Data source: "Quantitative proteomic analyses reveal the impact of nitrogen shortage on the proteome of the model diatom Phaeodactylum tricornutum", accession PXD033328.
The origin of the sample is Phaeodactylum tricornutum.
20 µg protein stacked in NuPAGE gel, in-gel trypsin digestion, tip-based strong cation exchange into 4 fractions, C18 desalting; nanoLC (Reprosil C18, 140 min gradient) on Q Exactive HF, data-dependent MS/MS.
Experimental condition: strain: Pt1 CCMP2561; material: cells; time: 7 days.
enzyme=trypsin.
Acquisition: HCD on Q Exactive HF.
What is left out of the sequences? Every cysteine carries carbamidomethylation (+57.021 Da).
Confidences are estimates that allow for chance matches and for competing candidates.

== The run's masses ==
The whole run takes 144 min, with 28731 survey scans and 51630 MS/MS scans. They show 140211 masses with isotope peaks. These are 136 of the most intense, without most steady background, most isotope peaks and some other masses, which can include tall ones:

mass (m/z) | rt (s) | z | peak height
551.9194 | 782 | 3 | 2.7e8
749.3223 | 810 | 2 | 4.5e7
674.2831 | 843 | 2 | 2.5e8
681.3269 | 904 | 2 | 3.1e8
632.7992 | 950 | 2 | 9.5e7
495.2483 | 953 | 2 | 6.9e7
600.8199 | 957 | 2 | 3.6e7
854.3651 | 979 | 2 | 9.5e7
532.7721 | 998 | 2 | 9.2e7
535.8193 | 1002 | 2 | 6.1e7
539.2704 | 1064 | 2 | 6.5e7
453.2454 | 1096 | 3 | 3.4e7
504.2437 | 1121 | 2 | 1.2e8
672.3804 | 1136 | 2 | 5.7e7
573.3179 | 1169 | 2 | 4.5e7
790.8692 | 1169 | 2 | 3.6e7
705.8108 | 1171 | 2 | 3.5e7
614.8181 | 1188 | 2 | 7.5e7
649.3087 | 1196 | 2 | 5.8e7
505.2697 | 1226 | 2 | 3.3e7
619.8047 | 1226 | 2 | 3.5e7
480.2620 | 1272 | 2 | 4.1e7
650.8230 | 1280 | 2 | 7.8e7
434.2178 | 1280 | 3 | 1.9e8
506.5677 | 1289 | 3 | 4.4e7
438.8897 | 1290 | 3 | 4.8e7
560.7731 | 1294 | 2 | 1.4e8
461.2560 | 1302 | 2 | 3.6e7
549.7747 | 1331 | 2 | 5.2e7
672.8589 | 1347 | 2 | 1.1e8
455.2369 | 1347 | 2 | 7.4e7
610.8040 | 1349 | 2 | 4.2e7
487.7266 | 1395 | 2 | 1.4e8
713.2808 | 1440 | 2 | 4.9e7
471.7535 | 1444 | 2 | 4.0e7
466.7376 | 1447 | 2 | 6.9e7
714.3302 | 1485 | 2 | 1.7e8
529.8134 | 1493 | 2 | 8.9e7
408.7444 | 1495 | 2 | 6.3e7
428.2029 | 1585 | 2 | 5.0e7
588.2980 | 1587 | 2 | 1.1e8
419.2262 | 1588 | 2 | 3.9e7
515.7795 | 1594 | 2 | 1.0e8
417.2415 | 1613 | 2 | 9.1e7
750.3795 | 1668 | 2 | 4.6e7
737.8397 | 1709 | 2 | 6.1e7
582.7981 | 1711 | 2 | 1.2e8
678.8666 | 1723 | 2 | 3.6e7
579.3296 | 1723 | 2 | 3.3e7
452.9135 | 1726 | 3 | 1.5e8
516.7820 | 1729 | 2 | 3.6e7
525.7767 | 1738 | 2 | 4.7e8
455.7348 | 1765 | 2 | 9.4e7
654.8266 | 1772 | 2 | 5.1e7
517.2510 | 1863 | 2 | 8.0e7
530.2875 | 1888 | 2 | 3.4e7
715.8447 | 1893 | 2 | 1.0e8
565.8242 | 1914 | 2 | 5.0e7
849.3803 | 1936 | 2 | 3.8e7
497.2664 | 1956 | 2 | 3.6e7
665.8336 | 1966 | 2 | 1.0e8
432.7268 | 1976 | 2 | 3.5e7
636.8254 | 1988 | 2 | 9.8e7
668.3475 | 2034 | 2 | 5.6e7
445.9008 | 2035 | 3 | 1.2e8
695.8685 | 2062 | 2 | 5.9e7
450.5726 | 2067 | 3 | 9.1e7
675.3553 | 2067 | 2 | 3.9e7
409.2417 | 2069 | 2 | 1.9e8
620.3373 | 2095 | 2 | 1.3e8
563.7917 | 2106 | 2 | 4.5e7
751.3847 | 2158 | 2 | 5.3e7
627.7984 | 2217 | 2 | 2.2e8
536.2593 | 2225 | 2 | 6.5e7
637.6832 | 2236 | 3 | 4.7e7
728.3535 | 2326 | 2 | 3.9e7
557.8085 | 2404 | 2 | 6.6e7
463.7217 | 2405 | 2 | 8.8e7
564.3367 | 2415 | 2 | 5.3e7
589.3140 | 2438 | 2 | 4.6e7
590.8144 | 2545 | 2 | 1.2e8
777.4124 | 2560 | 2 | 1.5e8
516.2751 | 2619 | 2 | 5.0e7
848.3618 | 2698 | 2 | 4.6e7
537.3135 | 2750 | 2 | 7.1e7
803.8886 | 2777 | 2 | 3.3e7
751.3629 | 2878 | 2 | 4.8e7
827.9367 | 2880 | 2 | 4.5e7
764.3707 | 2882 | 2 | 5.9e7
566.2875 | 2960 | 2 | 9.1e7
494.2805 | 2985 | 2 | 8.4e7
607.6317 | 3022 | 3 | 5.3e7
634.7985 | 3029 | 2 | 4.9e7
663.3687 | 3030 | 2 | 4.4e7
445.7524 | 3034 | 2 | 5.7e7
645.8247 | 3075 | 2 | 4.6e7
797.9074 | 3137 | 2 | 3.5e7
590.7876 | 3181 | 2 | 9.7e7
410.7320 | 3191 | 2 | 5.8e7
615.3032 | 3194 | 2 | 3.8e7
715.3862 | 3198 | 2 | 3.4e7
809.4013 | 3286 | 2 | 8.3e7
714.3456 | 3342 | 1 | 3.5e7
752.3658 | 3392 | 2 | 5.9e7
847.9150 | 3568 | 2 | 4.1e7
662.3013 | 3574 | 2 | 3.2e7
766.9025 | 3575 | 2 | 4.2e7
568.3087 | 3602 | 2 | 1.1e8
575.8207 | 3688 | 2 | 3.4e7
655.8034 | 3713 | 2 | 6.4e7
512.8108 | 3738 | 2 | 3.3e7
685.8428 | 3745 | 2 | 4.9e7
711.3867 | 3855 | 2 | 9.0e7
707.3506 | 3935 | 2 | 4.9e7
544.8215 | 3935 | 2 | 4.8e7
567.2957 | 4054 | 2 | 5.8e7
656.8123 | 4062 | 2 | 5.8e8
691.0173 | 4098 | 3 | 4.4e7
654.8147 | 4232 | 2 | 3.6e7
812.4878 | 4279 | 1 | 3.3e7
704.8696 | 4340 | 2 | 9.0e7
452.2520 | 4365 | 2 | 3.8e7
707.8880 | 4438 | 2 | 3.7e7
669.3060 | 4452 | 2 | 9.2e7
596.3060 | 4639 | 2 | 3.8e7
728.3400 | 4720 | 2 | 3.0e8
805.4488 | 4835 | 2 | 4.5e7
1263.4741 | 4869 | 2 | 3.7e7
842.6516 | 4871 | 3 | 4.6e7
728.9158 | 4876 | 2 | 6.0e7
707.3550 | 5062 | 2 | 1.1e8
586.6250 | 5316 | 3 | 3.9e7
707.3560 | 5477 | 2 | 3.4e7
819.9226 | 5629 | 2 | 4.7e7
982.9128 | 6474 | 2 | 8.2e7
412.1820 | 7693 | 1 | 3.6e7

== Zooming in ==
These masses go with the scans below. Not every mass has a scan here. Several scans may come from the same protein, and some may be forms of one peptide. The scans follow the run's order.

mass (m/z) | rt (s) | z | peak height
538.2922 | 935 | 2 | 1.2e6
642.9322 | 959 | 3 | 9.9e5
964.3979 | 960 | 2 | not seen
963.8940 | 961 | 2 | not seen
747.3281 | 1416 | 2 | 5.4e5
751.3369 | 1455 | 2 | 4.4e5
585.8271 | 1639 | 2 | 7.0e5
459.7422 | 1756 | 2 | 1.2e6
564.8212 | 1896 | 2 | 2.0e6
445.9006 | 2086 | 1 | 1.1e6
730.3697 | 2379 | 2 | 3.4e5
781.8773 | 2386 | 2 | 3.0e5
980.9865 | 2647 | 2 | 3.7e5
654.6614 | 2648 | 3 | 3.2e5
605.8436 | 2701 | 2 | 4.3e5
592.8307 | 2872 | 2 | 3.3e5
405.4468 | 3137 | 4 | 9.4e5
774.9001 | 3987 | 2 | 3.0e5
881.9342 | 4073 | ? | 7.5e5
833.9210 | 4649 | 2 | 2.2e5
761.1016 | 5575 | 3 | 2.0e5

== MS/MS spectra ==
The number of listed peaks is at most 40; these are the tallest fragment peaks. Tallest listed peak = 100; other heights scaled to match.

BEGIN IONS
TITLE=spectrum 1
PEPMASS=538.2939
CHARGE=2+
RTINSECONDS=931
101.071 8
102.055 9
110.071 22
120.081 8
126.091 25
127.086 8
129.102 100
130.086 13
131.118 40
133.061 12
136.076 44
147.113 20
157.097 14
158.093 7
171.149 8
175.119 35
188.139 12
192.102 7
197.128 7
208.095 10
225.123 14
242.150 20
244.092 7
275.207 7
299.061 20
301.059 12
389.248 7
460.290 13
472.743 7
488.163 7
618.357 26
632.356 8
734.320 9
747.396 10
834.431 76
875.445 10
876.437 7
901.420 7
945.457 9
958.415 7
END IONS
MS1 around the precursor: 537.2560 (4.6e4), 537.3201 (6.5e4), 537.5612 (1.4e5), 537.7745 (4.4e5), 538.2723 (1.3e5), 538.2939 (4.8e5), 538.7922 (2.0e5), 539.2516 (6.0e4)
Ranked matches: {"LQSESAATIR": 0.90}
Protein: Uncharacterized protein (PTTT1_LOCUS34328, A0A8J9X4E2)
Peaks accounted for:
ion	m/z
y1 +R	175.12
y3 +TI	389.25
y4 +A	460.29
y6 +SA	618.36
y7 +E	747.40
y8 +S	834.43
b2 +LQ	242.15
y1-NH3	158.09
y9-NH3	945.46
y9-H2O++	472.74
b2-NH3	225.12
imm. Q	101.07
imm. E	102.06

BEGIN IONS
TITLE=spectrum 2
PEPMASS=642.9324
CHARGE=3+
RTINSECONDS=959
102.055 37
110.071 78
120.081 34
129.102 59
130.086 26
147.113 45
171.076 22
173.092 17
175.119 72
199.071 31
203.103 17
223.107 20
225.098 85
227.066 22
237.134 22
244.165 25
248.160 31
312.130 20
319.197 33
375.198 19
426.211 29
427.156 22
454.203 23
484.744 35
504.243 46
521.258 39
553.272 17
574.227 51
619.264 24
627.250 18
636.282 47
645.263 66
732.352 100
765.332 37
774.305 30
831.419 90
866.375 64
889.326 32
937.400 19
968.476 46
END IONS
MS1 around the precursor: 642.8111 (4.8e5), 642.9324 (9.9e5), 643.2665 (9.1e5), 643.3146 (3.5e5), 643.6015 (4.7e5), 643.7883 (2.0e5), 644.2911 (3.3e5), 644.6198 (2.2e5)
Ranked matches: {"SHSDFAEDTATEDSDATK": 0.99}
Protein: Uncharacterized protein (PTTT1_LOCUS7956, A0A8J9X3Q1)
Peaks accounted for:
ion	m/z
y1 +K	147.11
y2 +T	248.16
y3 +A	319.20
y5 +SD	521.26
y6 +D	636.28
y7 +E	765.33
y8 +T	866.38
y9 +A	937.40
b2 +SH	225.10
b3 +S	312.13
b4 +D	427.16
b5 +F	574.23
b6 +A	645.26
b7 +E	774.31
b8 +D	889.33
y1-H2O	129.10
y1-NH3	130.09
y6-NH3	619.26
b6-H2O	627.25
TA internal	173.09
imm. E	102.06
imm. H	110.07
imm. F	120.08
Another precursor seems to contribute: GASTHVLDEAER (2+, m/z 642.81): y1 175.12, y3 375.20, b5 454.20, y4 504.24, b6 553.27, y6 732.35, y7 831.42, y8 968.48

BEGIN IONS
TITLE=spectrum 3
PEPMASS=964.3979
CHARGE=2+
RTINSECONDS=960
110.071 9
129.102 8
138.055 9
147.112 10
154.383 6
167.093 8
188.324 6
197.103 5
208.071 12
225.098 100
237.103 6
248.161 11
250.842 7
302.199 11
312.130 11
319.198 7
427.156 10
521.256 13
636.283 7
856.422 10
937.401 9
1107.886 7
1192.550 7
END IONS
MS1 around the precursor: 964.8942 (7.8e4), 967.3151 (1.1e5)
Ranked matches: {"SHSDFAEDTATEDSDATK with an M+1 precursor": 0.99}
Protein: Uncharacterized protein (PTTT1_LOCUS7956, A0A8J9X3Q1)
Peaks accounted for:
ion	m/z
y1 +K	147.11
y2 +T	248.16
y3 +A	319.20
y5 +SD	521.26
y6 +D	636.28
b2 +SH	225.10
b3 +S	312.13
b4 +D	427.16
y1-H2O	129.10
a2	197.10
imm. H	110.07

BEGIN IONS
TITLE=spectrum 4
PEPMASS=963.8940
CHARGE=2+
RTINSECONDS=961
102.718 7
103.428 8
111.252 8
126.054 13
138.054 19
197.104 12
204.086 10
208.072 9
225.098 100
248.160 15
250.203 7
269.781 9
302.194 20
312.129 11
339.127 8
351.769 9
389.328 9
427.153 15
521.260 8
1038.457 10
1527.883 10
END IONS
Same neutral mass as scan 2, in a different charge state and at about the same time. Recurring here: scan 2's b2, b3, b4, y2 and y5.
Ranked matches: {"SHSDFAEDTATEDSDATK": 0.90}
Protein: Uncharacterized protein (PTTT1_LOCUS7956, A0A8J9X3Q1)
Peaks accounted for:
ion	m/z
y2 +TK	248.16
y5 +SDA	521.26
y10	1038.46
b2 +SH	225.10
b3 +S	312.13
b4 +D	427.15
a2	197.10

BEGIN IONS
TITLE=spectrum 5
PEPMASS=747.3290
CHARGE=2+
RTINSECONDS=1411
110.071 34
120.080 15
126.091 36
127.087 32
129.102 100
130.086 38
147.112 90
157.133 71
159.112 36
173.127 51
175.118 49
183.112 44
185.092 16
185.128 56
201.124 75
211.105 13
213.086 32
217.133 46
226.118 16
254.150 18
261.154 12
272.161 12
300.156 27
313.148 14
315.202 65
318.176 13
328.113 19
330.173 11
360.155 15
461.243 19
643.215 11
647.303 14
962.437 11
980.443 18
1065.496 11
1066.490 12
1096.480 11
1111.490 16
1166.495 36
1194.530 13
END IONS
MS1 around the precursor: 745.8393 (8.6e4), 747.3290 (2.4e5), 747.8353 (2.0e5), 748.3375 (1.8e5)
Ranked matches: {"LADPDLTDDEM[Oxidation]NK with an M+1 precursor": 0.45, "something unlisted": 0.55}
Protein: ABC transporter domain-containing protein (PHATRDRAFT_41857, B7FUW2), if the peptide is right
Peaks accounted for:
ion	m/z
y1 +K	147.11
y2 +N	261.15
b2 +LA	185.13
b3 +D	300.16
y1-H2O	129.10
y1-NH3	130.09
a2	157.13
a3	272.16
DPD internal	328.11

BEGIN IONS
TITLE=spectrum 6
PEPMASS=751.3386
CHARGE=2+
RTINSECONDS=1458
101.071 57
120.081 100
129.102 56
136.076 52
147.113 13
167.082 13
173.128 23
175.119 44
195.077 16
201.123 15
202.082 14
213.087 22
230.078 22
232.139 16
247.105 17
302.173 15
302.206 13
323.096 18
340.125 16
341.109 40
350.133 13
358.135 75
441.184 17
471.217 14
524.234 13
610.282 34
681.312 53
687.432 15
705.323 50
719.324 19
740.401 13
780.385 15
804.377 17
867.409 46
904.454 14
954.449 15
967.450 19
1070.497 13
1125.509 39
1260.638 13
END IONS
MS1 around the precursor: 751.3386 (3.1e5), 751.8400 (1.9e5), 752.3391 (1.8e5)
Ranked matches: {"DNQLYVAEQM[Oxidation]M[Oxidation]K": 0.99}
Protein: Uncharacterized protein (PTTT1_LOCUS2005, A0A8J9S1M4)
Peaks accounted for:
ion	m/z
y1 +K	147.11
y3 +M[Oxidation]M[Oxidation]	441.18
b2 +DN	230.08
b3 +Q	358.14
b4 +L	471.22
b7 +YVA	804.38
y1-H2O	129.10
y6-CH4SO	705.32
y8-CH4SO	967.45
b3-H2O	340.13
b3-NH3	341.11
a2	202.08
imm. Q	101.07
imm. Y	136.08

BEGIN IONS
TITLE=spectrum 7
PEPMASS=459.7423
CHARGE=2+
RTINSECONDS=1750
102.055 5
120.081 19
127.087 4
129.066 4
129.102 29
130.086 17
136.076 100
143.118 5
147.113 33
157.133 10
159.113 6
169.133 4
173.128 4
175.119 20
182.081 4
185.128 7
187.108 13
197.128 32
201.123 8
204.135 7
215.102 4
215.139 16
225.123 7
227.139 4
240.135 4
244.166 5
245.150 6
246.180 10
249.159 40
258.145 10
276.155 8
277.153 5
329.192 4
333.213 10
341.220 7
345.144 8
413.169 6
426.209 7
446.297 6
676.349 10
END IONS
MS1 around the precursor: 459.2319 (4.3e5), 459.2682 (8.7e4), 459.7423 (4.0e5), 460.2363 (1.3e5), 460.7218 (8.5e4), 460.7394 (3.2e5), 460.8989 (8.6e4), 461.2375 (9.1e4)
Ranked matches: {"ELDDLSVK": 0.95}
Protein: Uncharacterized protein (PTTT1_LOCUS34328, A0A8J9X4E2)
Peaks accounted for:
ion	m/z
y1 +K	147.11
y2 +V	246.18
y3 +S	333.21
y4 +L	446.30
y6 +DD	676.35
y1-H2O	129.10
y1-NH3	130.09
b2-H2O	225.12
a1	102.06
a2	215.14

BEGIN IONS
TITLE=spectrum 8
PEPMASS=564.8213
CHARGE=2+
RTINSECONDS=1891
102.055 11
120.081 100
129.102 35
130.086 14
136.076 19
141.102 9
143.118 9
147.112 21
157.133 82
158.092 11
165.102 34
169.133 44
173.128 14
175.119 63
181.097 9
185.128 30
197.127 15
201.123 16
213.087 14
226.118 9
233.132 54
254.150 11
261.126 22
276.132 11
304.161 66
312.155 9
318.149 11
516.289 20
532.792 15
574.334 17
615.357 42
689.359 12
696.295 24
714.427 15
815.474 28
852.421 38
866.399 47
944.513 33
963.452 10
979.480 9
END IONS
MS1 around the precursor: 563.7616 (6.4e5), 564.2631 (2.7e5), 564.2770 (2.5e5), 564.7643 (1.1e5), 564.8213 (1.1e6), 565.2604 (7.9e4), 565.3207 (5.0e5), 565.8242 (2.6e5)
Ranked matches: {"AIETVVNQVR": 0.99}
Protein: Uncharacterized protein (PTTT1_LOCUS2005, A0A8J9S1M4)
Peaks accounted for:
ion	m/z
y1 +R	175.12
y4 +NQV	516.29
y5 +V	615.36
y6 +V	714.43
y7 +T	815.47
y8 +E	944.51
b2 +AI	185.13
y1-NH3	158.09
a2	157.13
imm. E	102.06
Another precursor seems to contribute: M[Oxidation]LGINYDER (2+, m/z 563.76): b2 261.13, y2 304.16, b3 318.15, y5 696.30, y7 866.40, y8 979.48

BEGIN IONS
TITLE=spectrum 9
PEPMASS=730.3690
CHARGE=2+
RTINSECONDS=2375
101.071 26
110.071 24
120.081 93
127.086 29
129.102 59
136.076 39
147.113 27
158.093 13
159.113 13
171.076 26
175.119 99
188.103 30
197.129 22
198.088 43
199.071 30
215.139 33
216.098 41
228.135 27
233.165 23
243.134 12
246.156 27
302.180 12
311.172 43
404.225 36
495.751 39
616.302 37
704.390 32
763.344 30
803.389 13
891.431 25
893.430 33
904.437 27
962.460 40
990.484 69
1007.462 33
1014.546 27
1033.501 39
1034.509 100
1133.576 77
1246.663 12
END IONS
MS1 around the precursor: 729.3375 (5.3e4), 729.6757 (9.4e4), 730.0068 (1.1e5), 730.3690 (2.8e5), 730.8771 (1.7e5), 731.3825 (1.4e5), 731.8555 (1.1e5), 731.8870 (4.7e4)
Ranked matches: {"GALNAAAFQPDQTR": 0.90}
Protein: Leucine-rich repeat-containing N-terminal plant-type domain-containing protein (PHATRDRAFT_45679, B7FYI1)
Peaks accounted for:
ion	m/z
y1 +R	175.12
y3 +QT	404.23
y5 +PD	616.30
y7 +FQ	891.43
y8 +A	962.46
y9 +A	1033.50
y1-NH3	158.09
a2	101.07
imm. F	120.08

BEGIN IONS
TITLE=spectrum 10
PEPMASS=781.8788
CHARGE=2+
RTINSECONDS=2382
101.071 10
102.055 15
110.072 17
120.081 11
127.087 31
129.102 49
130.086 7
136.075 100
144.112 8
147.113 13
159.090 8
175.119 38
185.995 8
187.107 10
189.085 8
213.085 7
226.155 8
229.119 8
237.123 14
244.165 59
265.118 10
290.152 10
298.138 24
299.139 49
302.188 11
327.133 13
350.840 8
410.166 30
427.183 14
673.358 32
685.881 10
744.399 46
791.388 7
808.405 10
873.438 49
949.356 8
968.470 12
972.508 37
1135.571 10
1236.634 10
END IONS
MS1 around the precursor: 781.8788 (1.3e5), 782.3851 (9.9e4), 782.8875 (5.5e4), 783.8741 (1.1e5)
Ranked matches: {"YYTYVEAPVQSSR": 0.99}
Protein: fructose-bisphosphatase (FBPC4, B7FUS3)
Peaks accounted for:
ion	m/z
y1 +R	175.12
y6	673.36
y7 +A	744.40
y8 +E	873.44
y9 +V	972.51
y10 +Y	1135.57
b2 +YY	327.13
b3-H2O	410.17
a2	299.14
VE internal	229.12
YT-CO internal	237.12
YT internal	265.12
EAP internal	298.14
imm. Q	101.07
imm. E	102.06
imm. Y	136.08

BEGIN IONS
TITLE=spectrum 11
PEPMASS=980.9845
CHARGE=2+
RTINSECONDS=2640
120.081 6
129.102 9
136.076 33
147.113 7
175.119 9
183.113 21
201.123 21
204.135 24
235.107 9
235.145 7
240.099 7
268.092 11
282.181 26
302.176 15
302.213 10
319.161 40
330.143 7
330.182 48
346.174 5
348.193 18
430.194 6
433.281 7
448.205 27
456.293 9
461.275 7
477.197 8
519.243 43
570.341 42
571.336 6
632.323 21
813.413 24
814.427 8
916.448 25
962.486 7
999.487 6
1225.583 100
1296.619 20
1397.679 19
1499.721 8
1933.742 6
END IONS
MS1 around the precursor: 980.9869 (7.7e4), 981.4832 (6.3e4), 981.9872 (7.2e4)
Ranked matches: {"VTVYTTAPEADQDNPIAR": 0.99}
Protein: Uncharacterized protein (PTTT1_LOCUS2005, A0A8J9S1M4)
Peaks accounted for:
ion	m/z
y1 +R	175.12
y4 +PIA	456.29
y5 +N	570.34
y9	999.49
y11 +PE	1225.58
y12 +A	1296.62
y13 +T	1397.68
b2 +VT	201.12
b9	962.49
b2-H2O	183.11
b3-H2O	282.18
imm. Y	136.08

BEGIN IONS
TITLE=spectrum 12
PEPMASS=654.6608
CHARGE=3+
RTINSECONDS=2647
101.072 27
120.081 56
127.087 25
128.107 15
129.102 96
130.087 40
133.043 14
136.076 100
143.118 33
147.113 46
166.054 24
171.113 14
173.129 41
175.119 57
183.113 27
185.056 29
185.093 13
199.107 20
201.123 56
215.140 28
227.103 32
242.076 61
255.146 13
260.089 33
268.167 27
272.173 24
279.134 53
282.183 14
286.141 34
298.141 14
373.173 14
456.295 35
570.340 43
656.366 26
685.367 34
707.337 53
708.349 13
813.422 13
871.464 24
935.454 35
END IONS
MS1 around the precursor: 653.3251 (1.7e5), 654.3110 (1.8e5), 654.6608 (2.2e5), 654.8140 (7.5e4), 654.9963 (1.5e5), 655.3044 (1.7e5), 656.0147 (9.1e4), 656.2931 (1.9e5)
Ranked matches: {"VTVYTTAPEADQDNPIAR with an M+1 precursor": 0.90}
Protein: Uncharacterized protein (PTTT1_LOCUS2005, A0A8J9S1M4)
Peaks accounted for:
ion	m/z
y1 +R	175.12
y4 +PIA	456.30
y5 +N	570.34
y6 +D	685.37
y7 +Q	813.42
b2 +VT	201.12
b2-H2O	183.11
b3-H2O	282.18
a2	173.13
APE internal	298.14
imm. Q	101.07
imm. Y	136.08

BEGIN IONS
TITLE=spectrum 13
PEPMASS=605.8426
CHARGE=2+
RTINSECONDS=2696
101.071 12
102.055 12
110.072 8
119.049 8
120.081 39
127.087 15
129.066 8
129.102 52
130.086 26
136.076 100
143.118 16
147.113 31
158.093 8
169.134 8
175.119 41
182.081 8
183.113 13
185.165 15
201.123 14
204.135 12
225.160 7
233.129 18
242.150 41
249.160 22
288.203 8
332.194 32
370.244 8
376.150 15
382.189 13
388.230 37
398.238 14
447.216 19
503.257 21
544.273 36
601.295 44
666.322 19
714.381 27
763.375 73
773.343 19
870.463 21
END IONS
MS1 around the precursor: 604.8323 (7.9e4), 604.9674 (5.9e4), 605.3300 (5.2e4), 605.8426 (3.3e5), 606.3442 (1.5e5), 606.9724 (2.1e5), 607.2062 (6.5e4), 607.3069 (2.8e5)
Ranked matches: {"AGIVGVIGPN[Deamidated]GAGK": 0.98}
Protein: ABC transporter domain-containing protein (PHATRDRAFT_41857, B7FUW2)
Peaks accounted for:
ion	m/z
y1 +K	147.11
y2 +G	204.14
y4 +GA	332.19
y5 +N[Deamidated]	447.22
y6 +P	544.27
y7 +G	601.30
y8 +I	714.38
y10 +GV	870.46
b2 +AG	129.07
b3 +I	242.15
b5 +VG	398.24
y1-H2O	129.10
y1-NH3	130.09
a2	101.07
a5	370.24

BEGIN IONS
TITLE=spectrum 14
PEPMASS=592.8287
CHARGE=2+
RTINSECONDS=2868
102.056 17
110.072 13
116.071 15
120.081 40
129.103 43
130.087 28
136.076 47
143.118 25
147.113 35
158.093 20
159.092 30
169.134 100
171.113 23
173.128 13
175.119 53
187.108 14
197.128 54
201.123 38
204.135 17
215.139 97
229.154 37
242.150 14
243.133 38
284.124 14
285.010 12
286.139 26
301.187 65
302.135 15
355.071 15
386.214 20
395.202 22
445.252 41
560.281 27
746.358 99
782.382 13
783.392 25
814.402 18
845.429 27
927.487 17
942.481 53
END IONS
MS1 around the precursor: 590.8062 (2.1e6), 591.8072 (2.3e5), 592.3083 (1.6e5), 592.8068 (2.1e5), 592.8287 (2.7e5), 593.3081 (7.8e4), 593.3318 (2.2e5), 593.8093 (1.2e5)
Ranked matches: {"ELVDSVLQPGK": 0.60, "something unlisted": 0.40}
Protein: fructose-bisphosphatase (FBPC4, B7FUS3), if the peptide is right
Peaks accounted for:
ion	m/z
y1 +K	147.11
y2 +G	204.14
y3 +P	301.19
b2 +EL	243.13
y1-H2O	129.10
y1-NH3	130.09
y2-NH3	187.11
a1	102.06
a2	215.14
VDS-H2O internal	284.12
VDS internal	302.14

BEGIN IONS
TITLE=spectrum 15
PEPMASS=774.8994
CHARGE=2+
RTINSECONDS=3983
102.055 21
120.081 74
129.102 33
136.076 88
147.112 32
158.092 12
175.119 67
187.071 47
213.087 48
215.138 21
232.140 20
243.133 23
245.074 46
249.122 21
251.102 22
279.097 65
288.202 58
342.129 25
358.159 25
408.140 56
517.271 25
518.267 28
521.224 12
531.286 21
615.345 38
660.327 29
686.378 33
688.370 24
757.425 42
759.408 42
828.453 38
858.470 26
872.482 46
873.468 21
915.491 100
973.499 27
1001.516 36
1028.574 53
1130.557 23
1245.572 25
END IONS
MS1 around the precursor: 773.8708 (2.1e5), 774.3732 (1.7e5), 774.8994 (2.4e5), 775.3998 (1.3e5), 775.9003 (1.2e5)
Ranked matches: {"YDELLSAAAPTELR": 0.99}
Protein: ABC transporter domain-containing protein (PHATRDRAFT_41857, B7FUW2)
Peaks accounted for:
ion	m/z
y1 +R	175.12
y2 +L	288.20
y5 +PTE	615.35
y6 +A	686.38
y7 +A	757.43
y8 +A	828.45
y9 +S	915.49
y10 +L	1028.57
b2 +YD	279.10
b3 +E	408.14
b4 +L	521.22
y1-NH3	158.09
a2	251.10
EL-CO internal	215.14
EL internal	243.13
DE internal	245.07
DEL internal	358.16
imm. E	102.06
imm. Y	136.08

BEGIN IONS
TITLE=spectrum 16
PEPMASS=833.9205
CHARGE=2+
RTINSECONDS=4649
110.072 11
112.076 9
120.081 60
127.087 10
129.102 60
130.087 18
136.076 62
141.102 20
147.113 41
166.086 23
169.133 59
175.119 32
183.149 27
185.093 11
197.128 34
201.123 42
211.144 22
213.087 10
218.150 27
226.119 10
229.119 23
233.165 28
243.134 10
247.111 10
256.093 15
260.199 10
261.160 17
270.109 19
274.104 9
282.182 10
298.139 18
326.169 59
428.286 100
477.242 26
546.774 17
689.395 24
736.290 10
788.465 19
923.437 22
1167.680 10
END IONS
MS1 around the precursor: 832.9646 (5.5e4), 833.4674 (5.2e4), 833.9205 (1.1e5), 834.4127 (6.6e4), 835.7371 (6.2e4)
Ranked matches: {"FLSPAEVAQYEGDIK": 0.55, "something unlisted": 0.45}
Protein: Galactosyl transferase GMA12/MNN10 family protein (PTTT1_LOCUS48382, A0A8J9TDB7), if the peptide is right
Peaks accounted for:
ion	m/z
y1 +K	147.11
y2 +I	260.20
y8	923.44
b2 +FL	261.16
y1-H2O	129.10
y1-NH3	130.09
a2	233.17
PAE internal	298.14
imm. F	120.08
imm. Y	136.08

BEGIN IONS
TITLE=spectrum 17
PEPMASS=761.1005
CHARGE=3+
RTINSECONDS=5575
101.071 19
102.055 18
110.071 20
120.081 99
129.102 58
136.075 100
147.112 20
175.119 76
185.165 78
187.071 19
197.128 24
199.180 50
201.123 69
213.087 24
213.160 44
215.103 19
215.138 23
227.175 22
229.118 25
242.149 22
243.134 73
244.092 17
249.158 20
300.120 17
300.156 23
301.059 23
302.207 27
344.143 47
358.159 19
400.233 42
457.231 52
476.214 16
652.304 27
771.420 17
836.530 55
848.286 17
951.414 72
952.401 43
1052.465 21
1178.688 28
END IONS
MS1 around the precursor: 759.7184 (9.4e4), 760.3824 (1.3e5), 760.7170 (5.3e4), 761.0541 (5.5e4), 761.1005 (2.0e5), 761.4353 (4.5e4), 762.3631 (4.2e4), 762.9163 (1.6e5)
Ranked matches: {"VLLETPAEHLEVNPLLLPQR": 0.90}
Protein: Uncharacterized protein (PTTT1_LOCUS2005, A0A8J9S1M4)
Peaks accounted for:
ion	m/z
y1 +R	175.12
y3 +PQ	400.23
y7	836.53
y10 +EVN	1178.69
b2 +VL	213.16
a2	185.17
imm. Q	101.07
imm. E	102.06
imm. H	110.07

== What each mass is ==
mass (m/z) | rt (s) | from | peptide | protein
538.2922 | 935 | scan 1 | LQSESAATIR | Uncharacterized protein (A0A8J9X4E2)
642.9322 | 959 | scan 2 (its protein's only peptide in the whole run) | SHSDFAEDTATEDSDATK | Uncharacterized protein (A0A8J9X3Q1) (rests on one peptide)
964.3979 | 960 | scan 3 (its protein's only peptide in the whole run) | SHSDFAEDTATEDSDATK with an M+1 precursor | Uncharacterized protein (A0A8J9X3Q1) (rests on one peptide)
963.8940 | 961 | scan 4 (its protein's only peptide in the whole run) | SHSDFAEDTATEDSDATK | Uncharacterized protein (A0A8J9X3Q1) (rests on one peptide)
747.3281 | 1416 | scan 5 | LADPDLTDDEM[Oxidation]NK with an M+1 precursor (only a guess) | ABC transporter domain-containing protein (B7FUW2), if the peptide is right
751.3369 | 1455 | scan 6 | DNQLYVAEQM[Oxidation]M[Oxidation]K | Uncharacterized protein (A0A8J9S1M4)
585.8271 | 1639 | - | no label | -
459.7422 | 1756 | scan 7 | ELDDLSVK | Uncharacterized protein (A0A8J9X4E2)
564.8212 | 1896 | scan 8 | AIETVVNQVR | Uncharacterized protein (A0A8J9S1M4)
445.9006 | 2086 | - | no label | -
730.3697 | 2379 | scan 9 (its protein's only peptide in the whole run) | GALNAAAFQPDQTR | Leucine-rich repeat-containing N-terminal plant-type domain-containing protein (B7FYI1) (rests on one peptide)
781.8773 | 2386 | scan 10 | YYTYVEAPVQSSR | FBPC4
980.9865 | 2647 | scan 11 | VTVYTTAPEADQDNPIAR | Uncharacterized protein (A0A8J9S1M4)
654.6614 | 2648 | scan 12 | VTVYTTAPEADQDNPIAR with an M+1 precursor | Uncharacterized protein (A0A8J9S1M4)
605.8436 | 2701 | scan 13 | AGIVGVIGPN[Deamidated]GAGK | ABC transporter domain-containing protein (B7FUW2)
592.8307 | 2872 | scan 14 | ELVDSVLQPGK (uncertain) | FBPC4, if the peptide is right
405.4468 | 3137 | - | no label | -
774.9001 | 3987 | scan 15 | YDELLSAAAPTELR | ABC transporter domain-containing protein (B7FUW2)
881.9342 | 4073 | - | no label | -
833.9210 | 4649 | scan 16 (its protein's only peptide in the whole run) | FLSPAEVAQYEGDIK (uncertain) | Galactosyl transferase GMA12/MNN10 family protein (A0A8J9TDB7), if the peptide is right (rests on one peptide)
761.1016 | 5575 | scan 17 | VLLETPAEHLEVNPLLLPQR | Uncharacterized protein (A0A8J9S1M4)

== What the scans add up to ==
- Scans 1 and 7: 2 peptides of Uncharacterized protein (PTTT1_LOCUS34328, A0A8J9X4E2). These scans cover residues 6-13 and 45-54 of its 170 residues.
- Scans 6, 8, 11, 12 and 17: 4 peptides of Uncharacterized protein (PTTT1_LOCUS2005, A0A8J9S1M4). These scans cover residues 71-88, 216-247 and 587-596 of its 773 residues.
- Scans 13 and 15: 2 peptides of ABC transporter domain-containing protein (PHATRDRAFT_41857, B7FUW2). These scans cover residues 284-297 and 340-353 of its 546 residues. Scan 5 may belong here too.